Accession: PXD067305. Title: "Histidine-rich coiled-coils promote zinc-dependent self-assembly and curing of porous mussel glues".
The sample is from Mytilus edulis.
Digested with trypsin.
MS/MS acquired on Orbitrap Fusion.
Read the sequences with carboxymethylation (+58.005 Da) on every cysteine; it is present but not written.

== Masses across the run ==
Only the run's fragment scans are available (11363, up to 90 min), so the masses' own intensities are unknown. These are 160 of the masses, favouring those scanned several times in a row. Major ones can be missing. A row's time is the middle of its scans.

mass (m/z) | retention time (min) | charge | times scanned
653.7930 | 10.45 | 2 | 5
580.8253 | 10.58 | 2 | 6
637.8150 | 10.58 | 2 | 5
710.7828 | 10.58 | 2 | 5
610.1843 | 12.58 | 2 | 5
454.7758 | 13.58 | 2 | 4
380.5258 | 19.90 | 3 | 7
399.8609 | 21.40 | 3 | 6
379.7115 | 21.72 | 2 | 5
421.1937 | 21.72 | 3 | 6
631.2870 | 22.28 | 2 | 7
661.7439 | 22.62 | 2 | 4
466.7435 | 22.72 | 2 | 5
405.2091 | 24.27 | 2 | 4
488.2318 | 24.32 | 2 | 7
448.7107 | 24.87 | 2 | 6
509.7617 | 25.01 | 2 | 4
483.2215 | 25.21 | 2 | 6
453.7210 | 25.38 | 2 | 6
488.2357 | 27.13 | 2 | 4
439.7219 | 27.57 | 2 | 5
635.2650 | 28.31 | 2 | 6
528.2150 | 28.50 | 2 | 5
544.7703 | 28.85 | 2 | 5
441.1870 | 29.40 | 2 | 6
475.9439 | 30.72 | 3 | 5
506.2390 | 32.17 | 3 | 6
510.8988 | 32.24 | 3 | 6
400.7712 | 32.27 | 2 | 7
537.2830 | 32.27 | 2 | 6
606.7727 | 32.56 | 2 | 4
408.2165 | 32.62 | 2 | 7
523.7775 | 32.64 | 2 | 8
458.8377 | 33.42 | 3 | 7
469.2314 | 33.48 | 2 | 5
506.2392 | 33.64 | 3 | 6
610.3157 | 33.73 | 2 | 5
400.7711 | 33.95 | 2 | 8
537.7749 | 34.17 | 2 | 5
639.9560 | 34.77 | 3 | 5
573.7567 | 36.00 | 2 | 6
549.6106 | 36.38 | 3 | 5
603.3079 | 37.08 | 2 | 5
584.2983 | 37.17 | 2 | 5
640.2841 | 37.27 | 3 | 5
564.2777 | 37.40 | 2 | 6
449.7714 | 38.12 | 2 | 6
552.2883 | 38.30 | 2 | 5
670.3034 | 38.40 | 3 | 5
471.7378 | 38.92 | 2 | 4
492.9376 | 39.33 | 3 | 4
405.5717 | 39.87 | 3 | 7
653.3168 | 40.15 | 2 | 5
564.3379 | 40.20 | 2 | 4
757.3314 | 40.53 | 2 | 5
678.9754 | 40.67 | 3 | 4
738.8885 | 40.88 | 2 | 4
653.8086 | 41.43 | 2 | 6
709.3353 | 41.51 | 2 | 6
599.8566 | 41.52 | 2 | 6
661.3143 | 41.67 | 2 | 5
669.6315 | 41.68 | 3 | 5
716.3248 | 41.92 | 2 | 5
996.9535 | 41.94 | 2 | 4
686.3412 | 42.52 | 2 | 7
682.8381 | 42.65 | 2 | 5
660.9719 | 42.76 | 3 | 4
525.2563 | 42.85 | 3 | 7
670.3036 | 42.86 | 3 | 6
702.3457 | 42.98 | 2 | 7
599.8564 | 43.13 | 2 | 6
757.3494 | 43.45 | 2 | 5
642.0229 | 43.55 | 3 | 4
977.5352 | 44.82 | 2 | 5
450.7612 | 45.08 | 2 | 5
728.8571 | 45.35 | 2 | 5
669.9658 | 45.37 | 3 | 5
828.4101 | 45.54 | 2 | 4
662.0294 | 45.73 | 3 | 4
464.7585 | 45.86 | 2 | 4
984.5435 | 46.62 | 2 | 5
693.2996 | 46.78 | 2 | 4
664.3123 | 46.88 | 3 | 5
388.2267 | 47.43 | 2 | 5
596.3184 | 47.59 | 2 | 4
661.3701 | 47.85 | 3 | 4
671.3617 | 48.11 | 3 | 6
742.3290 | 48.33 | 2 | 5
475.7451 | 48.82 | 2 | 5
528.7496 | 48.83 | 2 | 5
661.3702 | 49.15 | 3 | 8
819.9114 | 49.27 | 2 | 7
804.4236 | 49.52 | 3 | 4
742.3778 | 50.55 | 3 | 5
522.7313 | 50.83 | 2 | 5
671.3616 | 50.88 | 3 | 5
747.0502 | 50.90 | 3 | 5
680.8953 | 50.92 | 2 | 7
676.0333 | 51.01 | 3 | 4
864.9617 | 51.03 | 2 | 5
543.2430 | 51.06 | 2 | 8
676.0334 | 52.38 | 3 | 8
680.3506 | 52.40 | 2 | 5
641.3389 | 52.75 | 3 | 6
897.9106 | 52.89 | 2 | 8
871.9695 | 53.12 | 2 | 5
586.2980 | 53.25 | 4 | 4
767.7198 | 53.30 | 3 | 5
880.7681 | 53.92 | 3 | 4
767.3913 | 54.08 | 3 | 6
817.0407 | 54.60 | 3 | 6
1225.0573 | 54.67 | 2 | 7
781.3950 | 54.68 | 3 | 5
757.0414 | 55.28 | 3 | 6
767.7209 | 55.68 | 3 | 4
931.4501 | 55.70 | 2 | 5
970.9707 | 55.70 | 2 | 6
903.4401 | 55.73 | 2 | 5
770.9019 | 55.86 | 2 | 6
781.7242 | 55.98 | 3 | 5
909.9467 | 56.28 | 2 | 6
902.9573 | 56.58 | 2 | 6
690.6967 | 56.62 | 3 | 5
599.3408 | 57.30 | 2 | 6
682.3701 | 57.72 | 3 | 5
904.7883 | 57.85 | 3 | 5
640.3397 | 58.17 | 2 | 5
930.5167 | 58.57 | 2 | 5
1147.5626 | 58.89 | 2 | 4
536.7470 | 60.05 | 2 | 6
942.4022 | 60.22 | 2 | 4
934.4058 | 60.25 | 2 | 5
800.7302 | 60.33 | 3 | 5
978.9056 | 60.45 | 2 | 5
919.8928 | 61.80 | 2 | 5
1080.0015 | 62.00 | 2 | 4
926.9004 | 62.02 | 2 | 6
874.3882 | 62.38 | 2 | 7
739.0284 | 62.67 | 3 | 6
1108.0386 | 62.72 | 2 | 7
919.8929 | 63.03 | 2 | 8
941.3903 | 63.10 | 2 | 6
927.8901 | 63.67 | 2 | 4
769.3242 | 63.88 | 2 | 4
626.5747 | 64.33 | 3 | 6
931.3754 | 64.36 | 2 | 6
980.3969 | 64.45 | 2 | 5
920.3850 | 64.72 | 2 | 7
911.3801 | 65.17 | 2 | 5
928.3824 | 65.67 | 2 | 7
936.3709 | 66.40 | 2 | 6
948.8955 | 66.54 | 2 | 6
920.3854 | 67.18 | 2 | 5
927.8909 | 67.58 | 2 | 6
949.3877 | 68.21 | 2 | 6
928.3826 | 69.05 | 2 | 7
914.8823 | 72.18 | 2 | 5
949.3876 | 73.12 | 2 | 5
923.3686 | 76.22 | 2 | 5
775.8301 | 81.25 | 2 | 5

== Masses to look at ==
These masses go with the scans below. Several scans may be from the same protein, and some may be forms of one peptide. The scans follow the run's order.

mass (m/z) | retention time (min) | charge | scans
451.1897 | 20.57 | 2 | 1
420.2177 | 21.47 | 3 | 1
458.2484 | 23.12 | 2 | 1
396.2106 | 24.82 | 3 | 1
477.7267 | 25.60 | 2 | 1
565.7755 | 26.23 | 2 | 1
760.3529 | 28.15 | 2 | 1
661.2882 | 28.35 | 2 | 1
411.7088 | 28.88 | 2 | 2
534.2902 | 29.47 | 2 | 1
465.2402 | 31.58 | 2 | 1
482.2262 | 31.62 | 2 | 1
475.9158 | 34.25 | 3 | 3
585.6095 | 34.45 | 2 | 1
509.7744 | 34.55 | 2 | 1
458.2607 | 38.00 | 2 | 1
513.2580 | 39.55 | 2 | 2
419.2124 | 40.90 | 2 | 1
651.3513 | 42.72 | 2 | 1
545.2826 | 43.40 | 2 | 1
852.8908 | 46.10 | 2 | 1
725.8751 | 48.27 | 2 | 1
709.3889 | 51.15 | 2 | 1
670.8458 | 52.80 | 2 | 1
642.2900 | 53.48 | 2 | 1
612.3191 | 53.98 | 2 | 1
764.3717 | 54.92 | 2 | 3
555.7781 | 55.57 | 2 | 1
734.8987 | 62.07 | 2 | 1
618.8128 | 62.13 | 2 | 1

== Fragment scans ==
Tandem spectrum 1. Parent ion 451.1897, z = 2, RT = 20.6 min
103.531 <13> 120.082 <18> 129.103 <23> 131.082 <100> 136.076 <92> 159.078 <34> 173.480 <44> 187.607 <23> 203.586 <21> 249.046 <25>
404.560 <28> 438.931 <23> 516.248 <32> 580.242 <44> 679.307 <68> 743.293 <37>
Peak identities: 131.082 (a(2)), 136.076 (imm(Y)), 159.078 (b(2)), 580.242 (y(4)), 679.307 (y(5)-CH4SO), 743.293 (y(5))
Possible sequences: {"GTYEEM[Oxidation]R": 0.90}

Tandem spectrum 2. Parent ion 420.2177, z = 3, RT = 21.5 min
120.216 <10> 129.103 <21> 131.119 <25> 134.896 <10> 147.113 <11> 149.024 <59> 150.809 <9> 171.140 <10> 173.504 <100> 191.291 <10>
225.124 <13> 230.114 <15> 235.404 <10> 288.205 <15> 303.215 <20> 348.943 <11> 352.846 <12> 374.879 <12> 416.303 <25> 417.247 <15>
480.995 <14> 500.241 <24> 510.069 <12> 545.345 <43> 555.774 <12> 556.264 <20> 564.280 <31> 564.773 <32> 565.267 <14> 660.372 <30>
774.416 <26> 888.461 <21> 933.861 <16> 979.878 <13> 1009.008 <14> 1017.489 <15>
Peak identities: 129.103 (y(1)-H2O), 147.113 (y(1)), 225.124 (b(2)-NH3), 303.215 (y(2)), 416.303 (y(3)), 545.345 (y(4)), 564.280 (y(9)-H2O^2), 564.773 (y(9)-NH3^2), 660.372 (y(5)), 774.416 (y(6)), 888.461 (y(7)), 1017.489 (y(8))
Possible sequences: {"IQENNDELRK": 0.99}

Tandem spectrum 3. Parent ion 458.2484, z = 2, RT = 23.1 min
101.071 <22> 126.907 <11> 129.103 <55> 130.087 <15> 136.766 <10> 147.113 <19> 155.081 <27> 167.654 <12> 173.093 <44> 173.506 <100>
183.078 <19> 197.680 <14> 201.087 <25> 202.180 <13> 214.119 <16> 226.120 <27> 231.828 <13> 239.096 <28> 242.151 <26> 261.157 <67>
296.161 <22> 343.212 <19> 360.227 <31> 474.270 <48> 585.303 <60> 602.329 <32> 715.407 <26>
Peak identities: 101.071 (imm(Q)), 129.103 (y(1)-H2O), 130.087 (y(1)-NH3), 147.113 (y(1)), 173.093 (a(2)), 183.078 (b(2)-H2O), 201.087 (b(2)), 214.119 (int(NV)), 242.151 (int(LQ)), 261.157 (y(2)), 296.161 (b(3)-H2O), 360.227 (y(3)), 474.270 (y(4)), 585.303 (y(5)-NH3), 602.329 (y(5)), 715.407 (y(6))
Possible sequences: {"EALQNVNK": 0.99}

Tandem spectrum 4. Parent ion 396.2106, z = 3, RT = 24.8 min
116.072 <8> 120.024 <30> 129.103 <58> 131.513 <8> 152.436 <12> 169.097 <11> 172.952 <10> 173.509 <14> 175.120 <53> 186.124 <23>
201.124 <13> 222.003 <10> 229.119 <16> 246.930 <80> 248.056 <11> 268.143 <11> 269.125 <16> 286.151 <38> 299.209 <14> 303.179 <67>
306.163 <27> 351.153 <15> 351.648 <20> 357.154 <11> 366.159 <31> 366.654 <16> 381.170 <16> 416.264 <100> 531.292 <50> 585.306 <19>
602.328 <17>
Peak identities: 169.097 (b(2)-NH3), 175.120 (y(1)), 186.124 (b(2)), 201.124 (int(LD-CO)), 229.119 (int(LD)), 286.151 (y(2)-NH3), 299.209 (b(3)), 303.179 (y(2)), 416.264 (y(3)), 531.292 (y(4)), 585.306 (b(6)), 602.328 (y(5))
Possible sequences: {"GKLDGNADLQR": 0.99}

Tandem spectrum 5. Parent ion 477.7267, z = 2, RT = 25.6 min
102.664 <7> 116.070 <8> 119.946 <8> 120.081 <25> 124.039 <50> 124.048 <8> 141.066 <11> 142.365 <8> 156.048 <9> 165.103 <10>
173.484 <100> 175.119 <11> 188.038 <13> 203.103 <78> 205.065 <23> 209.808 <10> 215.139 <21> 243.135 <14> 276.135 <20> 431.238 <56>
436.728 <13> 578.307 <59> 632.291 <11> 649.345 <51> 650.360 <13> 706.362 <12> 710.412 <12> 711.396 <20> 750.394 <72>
Peak identities: 120.081 (imm(F)), 141.066 (b(2)-CH4SO), 175.119 (y(1)), 205.065 (b(2)), 276.135 (int(AFG)), 431.238 (y(4)), 578.307 (y(5)), 649.345 (y(6)), 750.394 (y(7))
Possible sequences: {"GM[Oxidation]TAFGAQR": 0.99}

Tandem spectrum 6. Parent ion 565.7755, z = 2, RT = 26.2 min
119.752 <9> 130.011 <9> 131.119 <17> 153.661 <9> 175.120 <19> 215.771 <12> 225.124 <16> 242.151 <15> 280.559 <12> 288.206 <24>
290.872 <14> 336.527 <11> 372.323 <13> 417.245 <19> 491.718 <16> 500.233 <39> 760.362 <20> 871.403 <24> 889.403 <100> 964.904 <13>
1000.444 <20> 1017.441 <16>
Relative to scan 2, this peptide measures about 128.09 Da lighter. Moved by the same mass: scan 2's y(2) to 175.120 (y(1) here), y(3) to 288.206 (y(2) here), y(4) to 417.245 (y(3) here), y(7) to 760.362 (y(6) here), y(8) to 889.403 (y(7) here).
Peak identities: 175.120 (y(1)), 225.124 (b(2)-NH3), 242.151 (b(2)), 288.206 (y(2)), 417.245 (y(3)), 500.233 (y(8)-H2O^2), 760.362 (y(6)), 871.403 (y(7)-H2O), 889.403 (y(7)), 1000.444 (y(8)-NH3)
Possible sequences: {"IQENNDELR": 0.99}

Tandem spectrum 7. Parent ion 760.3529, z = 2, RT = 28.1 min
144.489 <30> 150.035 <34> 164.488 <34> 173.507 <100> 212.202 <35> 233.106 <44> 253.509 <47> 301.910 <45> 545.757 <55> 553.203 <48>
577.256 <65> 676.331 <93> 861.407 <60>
Peak identities: 577.256 (y(5)), 676.331 (y(6)), 861.407 (y(8))
Possible sequences: {"LAGNSTDNAVDTEGR": 0.60}

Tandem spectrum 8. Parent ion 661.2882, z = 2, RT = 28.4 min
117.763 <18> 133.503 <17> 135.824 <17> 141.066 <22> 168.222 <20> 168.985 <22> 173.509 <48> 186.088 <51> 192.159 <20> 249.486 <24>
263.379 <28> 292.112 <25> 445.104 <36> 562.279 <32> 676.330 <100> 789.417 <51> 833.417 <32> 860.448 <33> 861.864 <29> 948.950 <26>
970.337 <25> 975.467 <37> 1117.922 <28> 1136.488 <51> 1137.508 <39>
Peak identities: 186.088 (b(2)), 445.104 (b(4)-NH3), 562.279 (y(5)), 676.330 (y(6)), 789.417 (y(7)), 860.448 (y(8)), 975.467 (y(9)), 1136.488 (y(10))
Possible sequences: {"ANCDAINTDQAK": 0.99}

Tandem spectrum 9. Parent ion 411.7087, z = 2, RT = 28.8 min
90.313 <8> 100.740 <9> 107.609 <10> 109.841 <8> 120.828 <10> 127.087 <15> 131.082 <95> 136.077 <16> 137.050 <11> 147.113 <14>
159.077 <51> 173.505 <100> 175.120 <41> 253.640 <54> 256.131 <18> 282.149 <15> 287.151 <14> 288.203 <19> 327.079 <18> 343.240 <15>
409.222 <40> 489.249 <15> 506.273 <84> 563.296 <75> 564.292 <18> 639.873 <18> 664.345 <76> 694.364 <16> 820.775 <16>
Peak identities: 131.082 (a(2)), 159.077 (b(2)), 175.120 (y(1)), 253.640 (y(4)^2), 256.131 (int(TGP)), 282.149 (y(5)^2), 409.222 (y(3)), 489.249 (y(4)-NH3), 506.273 (y(4)), 563.296 (y(5)), 664.345 (y(6))
Possible sequences: {"SATGPFSR": 0.95}

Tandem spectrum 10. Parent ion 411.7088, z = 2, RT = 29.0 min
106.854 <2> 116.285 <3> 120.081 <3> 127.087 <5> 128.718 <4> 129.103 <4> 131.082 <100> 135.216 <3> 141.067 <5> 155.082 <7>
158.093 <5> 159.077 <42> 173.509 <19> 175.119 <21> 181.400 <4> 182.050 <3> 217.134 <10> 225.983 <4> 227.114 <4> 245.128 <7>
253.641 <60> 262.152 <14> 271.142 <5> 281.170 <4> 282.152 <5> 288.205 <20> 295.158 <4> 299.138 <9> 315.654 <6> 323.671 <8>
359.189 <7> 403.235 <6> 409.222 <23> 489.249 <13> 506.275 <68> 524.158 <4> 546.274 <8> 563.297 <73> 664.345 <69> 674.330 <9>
The same precursor as scan 9 and at about the same time. Shared peaks include that scan's b(2), y(1), y(3), y(4), y(4)^2, y(5), y(5)^2 and y(6).
Peak identities: 120.081 (imm(F)), 127.087 (int(GP-CO)), 131.082 (a(2)), 141.067 (b(2)-H2O), 155.082 (int(GP)), 158.093 (y(1)-NH3), 159.077 (b(2)), 175.119 (y(1)), 245.128 (y(2)-NH3), 253.641 (y(4)^2), 262.152 (y(2)), 282.152 (y(5)^2), 299.138 (b(4)-H2O), 323.671 (y(6)-H2O^2), 359.189 (y(7)-H2O^2), 409.222 (y(3)), 489.249 (y(4)-NH3), 506.275 (y(4)), 546.274 (y(5)-NH3), 563.297 (y(5)), 664.345 (y(6))
Possible sequences: {"SATGPFSR": 0.99}

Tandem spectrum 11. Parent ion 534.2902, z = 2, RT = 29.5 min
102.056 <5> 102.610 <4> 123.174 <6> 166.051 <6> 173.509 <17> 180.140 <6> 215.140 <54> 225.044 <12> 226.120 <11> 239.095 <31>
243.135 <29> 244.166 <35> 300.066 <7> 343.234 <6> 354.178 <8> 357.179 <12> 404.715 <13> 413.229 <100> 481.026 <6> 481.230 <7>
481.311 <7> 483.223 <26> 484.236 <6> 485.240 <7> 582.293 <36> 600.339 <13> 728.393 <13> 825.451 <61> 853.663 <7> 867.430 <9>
Peak identities: 102.056 (imm(E)), 215.140 (a(2)), 226.120 (int(PQ)), 243.135 (b(2)), 244.166 (y(2)), 343.234 (y(3)), 354.178 (int(PQQ)), 357.179 (int(QEV)), 404.715 (y(7)-NH3^2), 413.229 (y(7)^2), 483.223 (int(EPQQ)), 485.240 (int(QQEV)), 582.293 (int(PQQEV)), 600.339 (y(5)), 728.393 (y(6)), 825.451 (y(7))
Possible sequences: {"IEPQQEVPK": 0.99}

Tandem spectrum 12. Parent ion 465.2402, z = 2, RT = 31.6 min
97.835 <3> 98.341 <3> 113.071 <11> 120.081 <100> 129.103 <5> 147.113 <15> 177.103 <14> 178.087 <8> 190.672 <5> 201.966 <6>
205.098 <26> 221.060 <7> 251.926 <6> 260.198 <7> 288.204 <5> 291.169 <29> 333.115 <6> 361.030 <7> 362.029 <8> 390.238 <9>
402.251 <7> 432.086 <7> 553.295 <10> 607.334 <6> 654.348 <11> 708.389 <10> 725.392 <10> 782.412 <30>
Peak identities: 120.081 (imm(F)), 129.103 (y(1)-H2O), 147.113 (y(1)), 177.103 (a(2)), 205.098 (b(2)), 291.169 (y(3)), 390.238 (y(4)), 553.295 (y(5)), 654.348 (y(6)), 725.392 (y(7)), 782.412 (y(8))
Possible sequences: {"FGATYVGSK": 0.99}

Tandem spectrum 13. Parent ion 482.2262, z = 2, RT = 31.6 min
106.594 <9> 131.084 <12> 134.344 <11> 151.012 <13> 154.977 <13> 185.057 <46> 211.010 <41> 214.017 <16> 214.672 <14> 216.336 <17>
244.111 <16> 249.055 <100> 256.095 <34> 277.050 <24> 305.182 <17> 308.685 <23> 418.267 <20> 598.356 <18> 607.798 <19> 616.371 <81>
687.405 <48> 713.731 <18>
Peak identities: 249.055 (a(2)), 277.050 (b(2)), 305.182 (y(3)), 308.685 (y(6)^2), 418.267 (y(4)), 598.356 (y(6)-H2O), 616.371 (y(6)), 687.405 (y(7))
Possible sequences: {"DCAPTIGTK": 0.99}

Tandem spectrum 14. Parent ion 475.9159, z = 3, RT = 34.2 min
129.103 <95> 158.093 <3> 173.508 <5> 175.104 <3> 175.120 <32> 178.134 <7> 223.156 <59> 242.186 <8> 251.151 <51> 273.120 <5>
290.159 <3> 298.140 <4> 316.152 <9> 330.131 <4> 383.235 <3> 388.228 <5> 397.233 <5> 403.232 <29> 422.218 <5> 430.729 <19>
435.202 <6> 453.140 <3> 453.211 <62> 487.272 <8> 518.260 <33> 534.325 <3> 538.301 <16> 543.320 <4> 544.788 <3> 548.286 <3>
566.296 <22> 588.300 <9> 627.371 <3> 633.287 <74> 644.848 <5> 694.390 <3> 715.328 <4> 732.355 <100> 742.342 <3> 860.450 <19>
Peak identities: 158.093 (y(1)-NH3), 175.120 (y(1)), 223.156 (a(2)), 251.151 (b(2)), 273.120 (y(2)-NH3), 298.140 (int(ISD-H2O)), 316.152 (int(ISD)), 403.232 (y(3)), 435.202 (b(4)-H2O), 453.211 (b(4)), 487.272 (y(8)^2), 544.788 (y(9)^2), 588.300 (y(10)^2), 644.848 (y(11)^2)
Possible sequences: {"HISDVKVN[Deamidated]ELDR": 0.85}

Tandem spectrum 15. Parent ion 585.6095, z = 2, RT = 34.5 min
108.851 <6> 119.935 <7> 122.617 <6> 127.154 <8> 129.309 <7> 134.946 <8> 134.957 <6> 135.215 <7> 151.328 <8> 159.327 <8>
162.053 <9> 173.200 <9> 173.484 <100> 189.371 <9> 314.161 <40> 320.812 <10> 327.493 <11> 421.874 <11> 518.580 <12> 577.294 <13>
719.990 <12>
Peak identities: -
Possible sequences: none found

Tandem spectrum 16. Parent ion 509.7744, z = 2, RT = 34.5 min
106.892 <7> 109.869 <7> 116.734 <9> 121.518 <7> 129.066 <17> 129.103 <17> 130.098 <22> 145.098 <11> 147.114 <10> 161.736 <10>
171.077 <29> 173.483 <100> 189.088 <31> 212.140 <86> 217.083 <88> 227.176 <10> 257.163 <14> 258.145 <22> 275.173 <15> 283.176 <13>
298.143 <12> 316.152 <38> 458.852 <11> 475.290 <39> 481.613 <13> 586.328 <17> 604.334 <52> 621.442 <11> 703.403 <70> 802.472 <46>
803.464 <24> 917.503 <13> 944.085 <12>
Peak identities: 129.103 (y(1)-H2O), 147.114 (y(1)), 189.088 (a(2)), 217.083 (b(2)), 257.163 (y(2)-H2O), 258.145 (y(2)-NH3), 275.173 (y(2)), 298.143 (b(3)-H2O), 316.152 (b(3)), 475.290 (y(4)), 586.328 (y(5)-H2O), 604.334 (y(5)), 703.403 (y(6)), 802.472 (y(7)), 917.503 (y(8))
Possible sequences: {"TDVVESLQK": 0.99}

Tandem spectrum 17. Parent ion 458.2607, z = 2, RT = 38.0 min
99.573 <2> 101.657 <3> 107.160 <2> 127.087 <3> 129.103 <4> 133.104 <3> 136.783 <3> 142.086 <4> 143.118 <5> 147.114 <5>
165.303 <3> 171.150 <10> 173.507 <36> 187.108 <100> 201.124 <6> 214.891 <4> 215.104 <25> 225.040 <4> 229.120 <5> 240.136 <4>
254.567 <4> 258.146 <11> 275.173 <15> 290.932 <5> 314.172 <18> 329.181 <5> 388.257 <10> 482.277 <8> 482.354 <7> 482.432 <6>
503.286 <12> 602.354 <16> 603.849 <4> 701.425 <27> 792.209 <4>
Peak identities: 129.103 (y(1)-H2O), 147.114 (y(1)), 187.108 (a(2)), 201.124 (int(DI-CO)), 215.104 (b(2)), 229.120 (int(DI)), 258.146 (y(2)-NH3), 275.173 (y(2)), 314.172 (b(3)), 388.257 (y(3)), 503.286 (y(4)), 602.354 (y(5)), 701.425 (y(6))
Possible sequences: {"DVVVDIQK": 0.99}

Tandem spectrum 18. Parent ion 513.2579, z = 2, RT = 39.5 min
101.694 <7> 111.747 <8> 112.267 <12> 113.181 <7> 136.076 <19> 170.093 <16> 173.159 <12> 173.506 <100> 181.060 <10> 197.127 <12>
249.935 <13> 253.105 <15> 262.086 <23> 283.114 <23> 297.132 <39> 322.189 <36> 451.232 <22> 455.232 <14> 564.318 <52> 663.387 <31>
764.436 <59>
Peak identities: 262.086 (b(2)), 322.189 (y(2)), 451.232 (y(3)), 564.318 (y(4)), 663.387 (y(5)), 764.436 (y(6))
Possible sequences: {"NM[Oxidation]TVIEFR": 0.99}

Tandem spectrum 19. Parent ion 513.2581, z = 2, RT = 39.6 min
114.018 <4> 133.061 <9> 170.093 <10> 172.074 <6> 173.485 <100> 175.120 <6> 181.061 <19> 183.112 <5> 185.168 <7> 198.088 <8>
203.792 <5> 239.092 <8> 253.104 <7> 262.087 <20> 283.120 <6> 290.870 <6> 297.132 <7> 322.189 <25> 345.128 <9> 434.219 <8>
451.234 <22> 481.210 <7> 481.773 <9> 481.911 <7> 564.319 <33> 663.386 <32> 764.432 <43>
The same precursor as scan 18 and at about the same time. Recurring here: that scan's b(2), y(2), y(3), y(4), y(5) and y(6).
Peak identities: 175.120 (y(1)), 198.088 (b(2)-CH4SO), 262.087 (b(2)), 322.189 (y(2)), 345.128 (b(3)-H2O), 451.234 (y(3)), 564.319 (y(4)), 663.386 (y(5)), 764.432 (y(6))
Possible sequences: {"NM[Oxidation]TVIEFR": 0.99}

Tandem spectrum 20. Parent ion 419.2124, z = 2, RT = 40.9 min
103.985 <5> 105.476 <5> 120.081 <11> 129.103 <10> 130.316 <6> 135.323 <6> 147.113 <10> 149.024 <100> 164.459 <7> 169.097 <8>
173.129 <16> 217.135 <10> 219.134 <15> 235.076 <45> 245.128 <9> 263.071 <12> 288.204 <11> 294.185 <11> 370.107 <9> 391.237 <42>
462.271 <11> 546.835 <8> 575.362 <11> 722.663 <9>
Peak identities: 120.081 (imm(F)), 129.103 (y(1)-H2O), 147.113 (y(1)), 235.076 (a(2)), 263.071 (b(2)), 294.185 (y(2)), 391.237 (y(3)), 462.271 (y(4)), 575.362 (y(5))
Possible sequences: {"TCIAPFK": 0.98}

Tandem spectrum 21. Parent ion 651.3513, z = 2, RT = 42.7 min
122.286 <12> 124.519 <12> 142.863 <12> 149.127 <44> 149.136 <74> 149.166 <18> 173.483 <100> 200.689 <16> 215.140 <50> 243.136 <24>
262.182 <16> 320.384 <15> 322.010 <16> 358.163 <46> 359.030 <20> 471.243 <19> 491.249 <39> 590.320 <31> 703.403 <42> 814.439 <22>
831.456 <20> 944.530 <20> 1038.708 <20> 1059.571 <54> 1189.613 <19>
Peak identities: 215.140 (a(2)), 243.136 (b(2)), 358.163 (b(3)), 471.243 (b(4)), 491.249 (y(4)), 590.320 (y(5)), 703.403 (y(6)), 814.439 (y(7)-NH3), 831.456 (y(7)), 944.530 (y(8)), 1059.571 (y(9))
Possible sequences: {"IEDLQLVNTEK": 0.99}

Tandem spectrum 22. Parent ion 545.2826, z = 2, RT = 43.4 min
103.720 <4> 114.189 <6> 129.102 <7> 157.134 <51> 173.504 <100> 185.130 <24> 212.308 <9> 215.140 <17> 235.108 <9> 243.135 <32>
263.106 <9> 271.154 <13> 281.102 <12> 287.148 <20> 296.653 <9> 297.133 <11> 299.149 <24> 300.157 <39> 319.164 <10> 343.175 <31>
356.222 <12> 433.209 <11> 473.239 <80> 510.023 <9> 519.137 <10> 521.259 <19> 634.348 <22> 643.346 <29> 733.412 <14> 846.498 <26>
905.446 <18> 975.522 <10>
Peak identities: 129.102 (y(1)-H2O), 157.134 (a(2)), 185.130 (b(2)), 300.157 (b(3)), 319.164 (y(3)), 433.209 (int(DFVA)), 473.239 (y(5)), 643.346 (y(7)), 905.446 (y(9))
Possible sequences: {"ALDFVAPGN[Deamidated]GK": 0.90}

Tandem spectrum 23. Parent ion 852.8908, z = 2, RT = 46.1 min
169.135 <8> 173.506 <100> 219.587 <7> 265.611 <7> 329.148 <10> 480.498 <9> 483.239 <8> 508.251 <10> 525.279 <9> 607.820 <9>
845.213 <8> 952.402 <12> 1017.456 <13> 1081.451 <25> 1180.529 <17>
Peak identities: 329.148 (b(3)), 952.402 (y(8)), 1081.451 (y(9)), 1180.529 (y(10))
Possible sequences: {"VDNPVVELDGDEM[Oxidation]TR": 0.90}

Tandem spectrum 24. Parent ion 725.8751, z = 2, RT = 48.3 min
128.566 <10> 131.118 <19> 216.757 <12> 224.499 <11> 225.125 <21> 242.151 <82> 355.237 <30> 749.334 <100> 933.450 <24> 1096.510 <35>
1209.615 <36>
Peak identities: 225.125 (b(2)-NH3), 242.151 (b(2)), 355.237 (b(3)), 749.334 (y(7)), 933.450 (y(9)), 1096.510 (y(10)), 1209.615 (y(11))
Possible sequences: {"LQLYALPSSDESK": 0.90}

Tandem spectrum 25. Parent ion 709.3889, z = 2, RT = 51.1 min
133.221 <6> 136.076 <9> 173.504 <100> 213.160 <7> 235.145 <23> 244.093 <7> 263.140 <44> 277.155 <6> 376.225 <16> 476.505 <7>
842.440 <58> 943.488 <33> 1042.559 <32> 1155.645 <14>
Peak identities: 136.076 (imm(Y)), 213.160 (int(IV)), 235.145 (a(2)), 263.140 (b(2)), 277.155 (int(YI)), 376.225 (b(3)), 842.440 (y(7)), 943.488 (y(8)), 1042.559 (y(9)), 1155.645 (y(10))
Possible sequences: {"VYIVTPQLDVDR": 0.90}

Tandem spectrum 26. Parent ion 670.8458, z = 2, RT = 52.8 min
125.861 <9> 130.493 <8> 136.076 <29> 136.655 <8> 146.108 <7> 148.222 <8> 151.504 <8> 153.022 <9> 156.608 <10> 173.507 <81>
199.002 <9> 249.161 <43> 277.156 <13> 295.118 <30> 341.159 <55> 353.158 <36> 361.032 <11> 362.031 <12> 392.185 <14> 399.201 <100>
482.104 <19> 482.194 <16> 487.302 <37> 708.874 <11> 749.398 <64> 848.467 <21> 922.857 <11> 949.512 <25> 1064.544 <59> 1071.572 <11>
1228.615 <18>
Peak identities: 136.076 (imm(Y)), 249.161 (a(2)), 277.156 (b(2)), 392.185 (b(3)), 487.302 (y(5)), 749.398 (y(7)), 848.467 (y(8)), 949.512 (y(9)), 1064.544 (y(10))
Possible sequences: {"IYDTVFDGVGVR": 0.90}

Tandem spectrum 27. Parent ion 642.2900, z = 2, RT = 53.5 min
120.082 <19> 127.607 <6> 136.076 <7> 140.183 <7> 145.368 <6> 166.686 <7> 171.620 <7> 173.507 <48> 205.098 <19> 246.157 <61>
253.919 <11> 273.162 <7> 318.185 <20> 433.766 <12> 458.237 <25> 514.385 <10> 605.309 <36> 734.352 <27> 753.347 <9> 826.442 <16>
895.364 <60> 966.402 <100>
Peak identities: 120.082 (imm(F)), 205.098 (b(2)), 246.157 (y(2)), 318.185 (b(3)), 458.237 (y(4)), 605.309 (y(5)), 734.352 (y(6)), 895.364 (y(7)), 966.402 (y(8))
Possible sequences: {"FGIACEFPDAR": 0.99}

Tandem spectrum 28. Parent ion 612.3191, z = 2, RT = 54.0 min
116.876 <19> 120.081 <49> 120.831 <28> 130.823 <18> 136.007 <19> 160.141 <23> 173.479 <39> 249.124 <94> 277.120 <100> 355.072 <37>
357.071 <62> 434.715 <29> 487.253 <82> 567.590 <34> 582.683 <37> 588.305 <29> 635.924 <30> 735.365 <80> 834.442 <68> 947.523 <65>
Peak identities: 120.081 (imm(F)), 249.124 (a(2)), 277.120 (b(2)), 487.253 (y(5)), 588.305 (y(6)), 735.365 (y(7)), 834.442 (b(7)), 947.523 (y(9))
Possible sequences: {"FELVFTPEGGK": 0.99}

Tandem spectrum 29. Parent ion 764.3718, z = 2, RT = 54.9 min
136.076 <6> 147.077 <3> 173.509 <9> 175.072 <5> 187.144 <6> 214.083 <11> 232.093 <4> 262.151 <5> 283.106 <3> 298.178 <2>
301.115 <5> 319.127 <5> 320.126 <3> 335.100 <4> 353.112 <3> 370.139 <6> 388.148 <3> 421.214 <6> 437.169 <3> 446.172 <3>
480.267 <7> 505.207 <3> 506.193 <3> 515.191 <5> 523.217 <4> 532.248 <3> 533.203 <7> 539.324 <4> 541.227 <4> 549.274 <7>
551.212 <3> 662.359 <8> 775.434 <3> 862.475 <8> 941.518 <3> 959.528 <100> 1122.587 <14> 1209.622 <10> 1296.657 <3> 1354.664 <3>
Peak identities: 136.076 (imm(Y)), 147.077 (a(2)), 175.072 (b(2)), 214.083 (b(3)-H2O), 232.093 (b(3)), 298.178 (int(PSL)), 301.115 (b(4)-H2O), 319.127 (b(4)), 388.148 (b(5)-H2O), 421.214 (y(3)), 480.267 (y(8)^2), 532.248 (y(4)-NH3), 539.324 (int(PSLLQ)), 549.274 (y(4)), 551.212 (b(6)-H2O), 662.359 (y(5)), 775.434 (y(6)), 862.475 (y(7)), 941.518 (y(8)-H2O), 959.528 (y(8)), 1122.587 (y(9)), 1209.622 (y(10)), 1296.657 (y(11))
Possible sequences: {"SSGSSYPSLLQCLK": 0.99}

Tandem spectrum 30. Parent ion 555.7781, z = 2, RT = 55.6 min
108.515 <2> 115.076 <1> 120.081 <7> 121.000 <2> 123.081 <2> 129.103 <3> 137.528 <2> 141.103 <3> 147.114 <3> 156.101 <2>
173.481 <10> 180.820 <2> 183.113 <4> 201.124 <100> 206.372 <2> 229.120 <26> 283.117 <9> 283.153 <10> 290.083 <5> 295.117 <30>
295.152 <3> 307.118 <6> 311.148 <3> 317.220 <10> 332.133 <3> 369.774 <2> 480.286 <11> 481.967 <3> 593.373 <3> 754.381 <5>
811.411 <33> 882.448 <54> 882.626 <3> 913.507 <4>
Peak identities: 129.103 (y(1)-H2O), 147.114 (y(1)), 201.124 (a(2)), 229.120 (b(2)), 290.083 (int(AGC)), 317.220 (y(3)), 332.133 (int(GCI)), 480.286 (y(4)), 593.373 (y(5)), 754.381 (y(6)), 811.411 (y(7)), 882.448 (y(8))
Possible sequences: {"DLAGCIYGLK": 0.99}

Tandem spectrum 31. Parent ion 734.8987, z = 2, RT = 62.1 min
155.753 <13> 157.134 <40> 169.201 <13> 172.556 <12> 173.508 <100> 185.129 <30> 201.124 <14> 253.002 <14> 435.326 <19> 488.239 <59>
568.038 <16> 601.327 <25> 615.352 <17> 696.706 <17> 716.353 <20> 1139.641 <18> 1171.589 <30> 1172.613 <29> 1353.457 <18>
Peak identities: 157.134 (a(2)), 185.129 (b(2)), 488.239 (y(4)), 601.327 (y(5)), 716.353 (y(6)), 1171.589 (y(10))
Possible sequences: {"ALLDLNIDLPEDK": 0.90}

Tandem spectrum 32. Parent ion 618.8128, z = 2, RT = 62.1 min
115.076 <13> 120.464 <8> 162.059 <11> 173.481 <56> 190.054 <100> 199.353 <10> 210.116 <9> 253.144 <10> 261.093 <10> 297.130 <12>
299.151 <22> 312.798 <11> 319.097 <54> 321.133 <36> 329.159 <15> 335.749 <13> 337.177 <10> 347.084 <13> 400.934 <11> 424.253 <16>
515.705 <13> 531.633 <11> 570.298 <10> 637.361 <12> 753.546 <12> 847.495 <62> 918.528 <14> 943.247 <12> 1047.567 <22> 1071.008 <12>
Peak identities: 162.059 (a(1)), 190.054 (b(1)), 319.097 (b(2)), 424.253 (y(7)^2), 637.361 (y(5)), 847.495 (y(7)), 918.528 (y(8)), 1047.567 (y(9))
Possible sequences: {"[Acetyl]-M[Oxidation]EAPIETFIK": 0.90}

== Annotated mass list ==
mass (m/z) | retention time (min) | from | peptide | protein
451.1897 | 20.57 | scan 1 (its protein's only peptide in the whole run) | GTYEEM[Oxidation]R | RP-L10e (A0A8S3QUV2) (rests on one peptide)
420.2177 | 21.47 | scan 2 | IQENNDELRK | TMOD (A0A8S3QS36)
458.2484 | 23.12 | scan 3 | EALQNVNK | Uncharacterized protein (A0A8S3RR68)
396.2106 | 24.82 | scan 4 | GKLDGNADLQR | Isocitrate dehydrogenase [NADP] (A0A8S3VHW6)
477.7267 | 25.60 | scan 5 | GM[Oxidation]TAFGAQR | Calponin (A0A8S3TXL1)
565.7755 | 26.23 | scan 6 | IQENNDELR | TMOD (A0A8S3QS36)
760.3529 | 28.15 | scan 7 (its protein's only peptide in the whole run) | LAGNSTDNAVDTEGR (uncertain) | BRO1 domain-containing protein BROX homolog,BRO1 domain-containing protein BROX (A0A8S3TZZ9), if the peptide is right (rests on one peptide)
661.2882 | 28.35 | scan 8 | ANCDAINTDQAK | Uncharacterized protein (A0A8S3TE58)
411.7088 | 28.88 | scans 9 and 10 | SATGPFSR | TMOD (A0A8S3QS36)
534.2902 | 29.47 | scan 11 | IEPQQEVPK | Reticulon-like protein (A0A8S3UVX9)
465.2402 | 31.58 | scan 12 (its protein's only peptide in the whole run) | FGATYVGSK | TOM40 (A0A8S3UX57) (rests on one peptide)
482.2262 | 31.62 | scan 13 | DCAPTIGTK | ATP1B (A0A8S3V676)
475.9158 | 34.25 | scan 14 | HISDVKVN[Deamidated]ELDR | Calponin (A0A8S3TXL1)
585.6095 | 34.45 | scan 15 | not assigned | -
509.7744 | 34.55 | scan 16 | TDVVESLQK | TMOD (A0A8S3QS36)
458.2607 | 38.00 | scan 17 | DVVVDIQK | Nuclear migration protein nudC (A0A8S3PMK0)
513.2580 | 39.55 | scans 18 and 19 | NM[Oxidation]TVIEFR | TMOD (A0A8S3QS36)
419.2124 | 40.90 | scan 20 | TCIAPFK | Uncharacterized protein (A0A8S3TE58)
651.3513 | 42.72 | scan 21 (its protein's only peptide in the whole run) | IEDLQLVNTEK | Endonuclease/exonuclease/phosphatase domain-containing protein (A0A8S3UJJ4) (rests on one peptide)
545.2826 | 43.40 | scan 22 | ALDFVAPGN[Deamidated]GK | Isocitrate dehydrogenase [NADP] (A0A8S3VHW6)
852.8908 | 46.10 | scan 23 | VDNPVVELDGDEM[Oxidation]TR | Isocitrate dehydrogenase [NADP] (A0A8S3VHW6)
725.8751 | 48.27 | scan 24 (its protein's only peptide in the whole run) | LQLYALPSSDESK | KY-like immunoglobulin-like domain-containing protein (A0A8S3RZM2) (rests on one peptide)
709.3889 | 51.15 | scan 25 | VYIVTPQLDVDR | Uncharacterized protein (A0A8S3RR68)
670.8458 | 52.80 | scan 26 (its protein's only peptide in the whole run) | IYDTVFDGVGVR | Alpha/beta hydrolase fold-3 domain-containing protein (A0A8S3QRD0) (rests on one peptide)
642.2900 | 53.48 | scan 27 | FGIACEFPDAR | TMOD (A0A8S3QS36)
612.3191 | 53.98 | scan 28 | FELVFTPEGGK | Isocitrate dehydrogenase [NADP] (A0A8S3VHW6)
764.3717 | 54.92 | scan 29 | SSGSSYPSLLQCLK | Trypsin (P00761) of Sus scrofa, a contaminant
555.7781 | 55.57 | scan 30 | DLAGCIYGLK | Isocitrate dehydrogenase [NADP] (A0A8S3VHW6)
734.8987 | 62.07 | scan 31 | ALLDLNIDLPEDK | Reticulon-like protein (A0A8S3UVX9)
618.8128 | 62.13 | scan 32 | [Acetyl]-M[Oxidation]EAPIETFIK | Uncharacterized protein (A0A8S3RR68)

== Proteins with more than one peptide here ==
- Scans 2, 6, 9, 10, 16, 18, 19 and 27: 6 peptides of TMOD (MEDL_14474, A0A8S3QS36). These scans cover residues 64-71, 149-157, 247-254, 284-294 and 301-310 of its 316 residues.
- Scans 3, 25 and 32: 3 peptides of Uncharacterized protein (MEDL_23193, A0A8S3RR68). These scans cover residues 1-10, 203-210 and 256-267 of its 397 residues.
- Scans 4, 22, 23, 28 and 30: 5 peptides of Isocitrate dehydrogenase [NADP] (MEDL_67662, A0A8S3VHW6). These scans cover residues 44-58, 179-200, 381-391 and 412-421 of its 448 residues.
- Scans 5 and 14: 2 peptides of Calponin (MEDL_50332, A0A8S3TXL1). These scans cover residues 88-99 and 119-127 of its 165 residues.
- Scans 8 and 20: 2 peptides of Uncharacterized protein (MEDL_41609, A0A8S3TE58). These scans cover residues 208-226 of its 368 residues.
- Scans 11 and 31: 2 peptides of Reticulon-like protein (MEDL_61993, A0A8S3UVX9). These scans cover residues 113-121 and 232-244 of its 301 residues.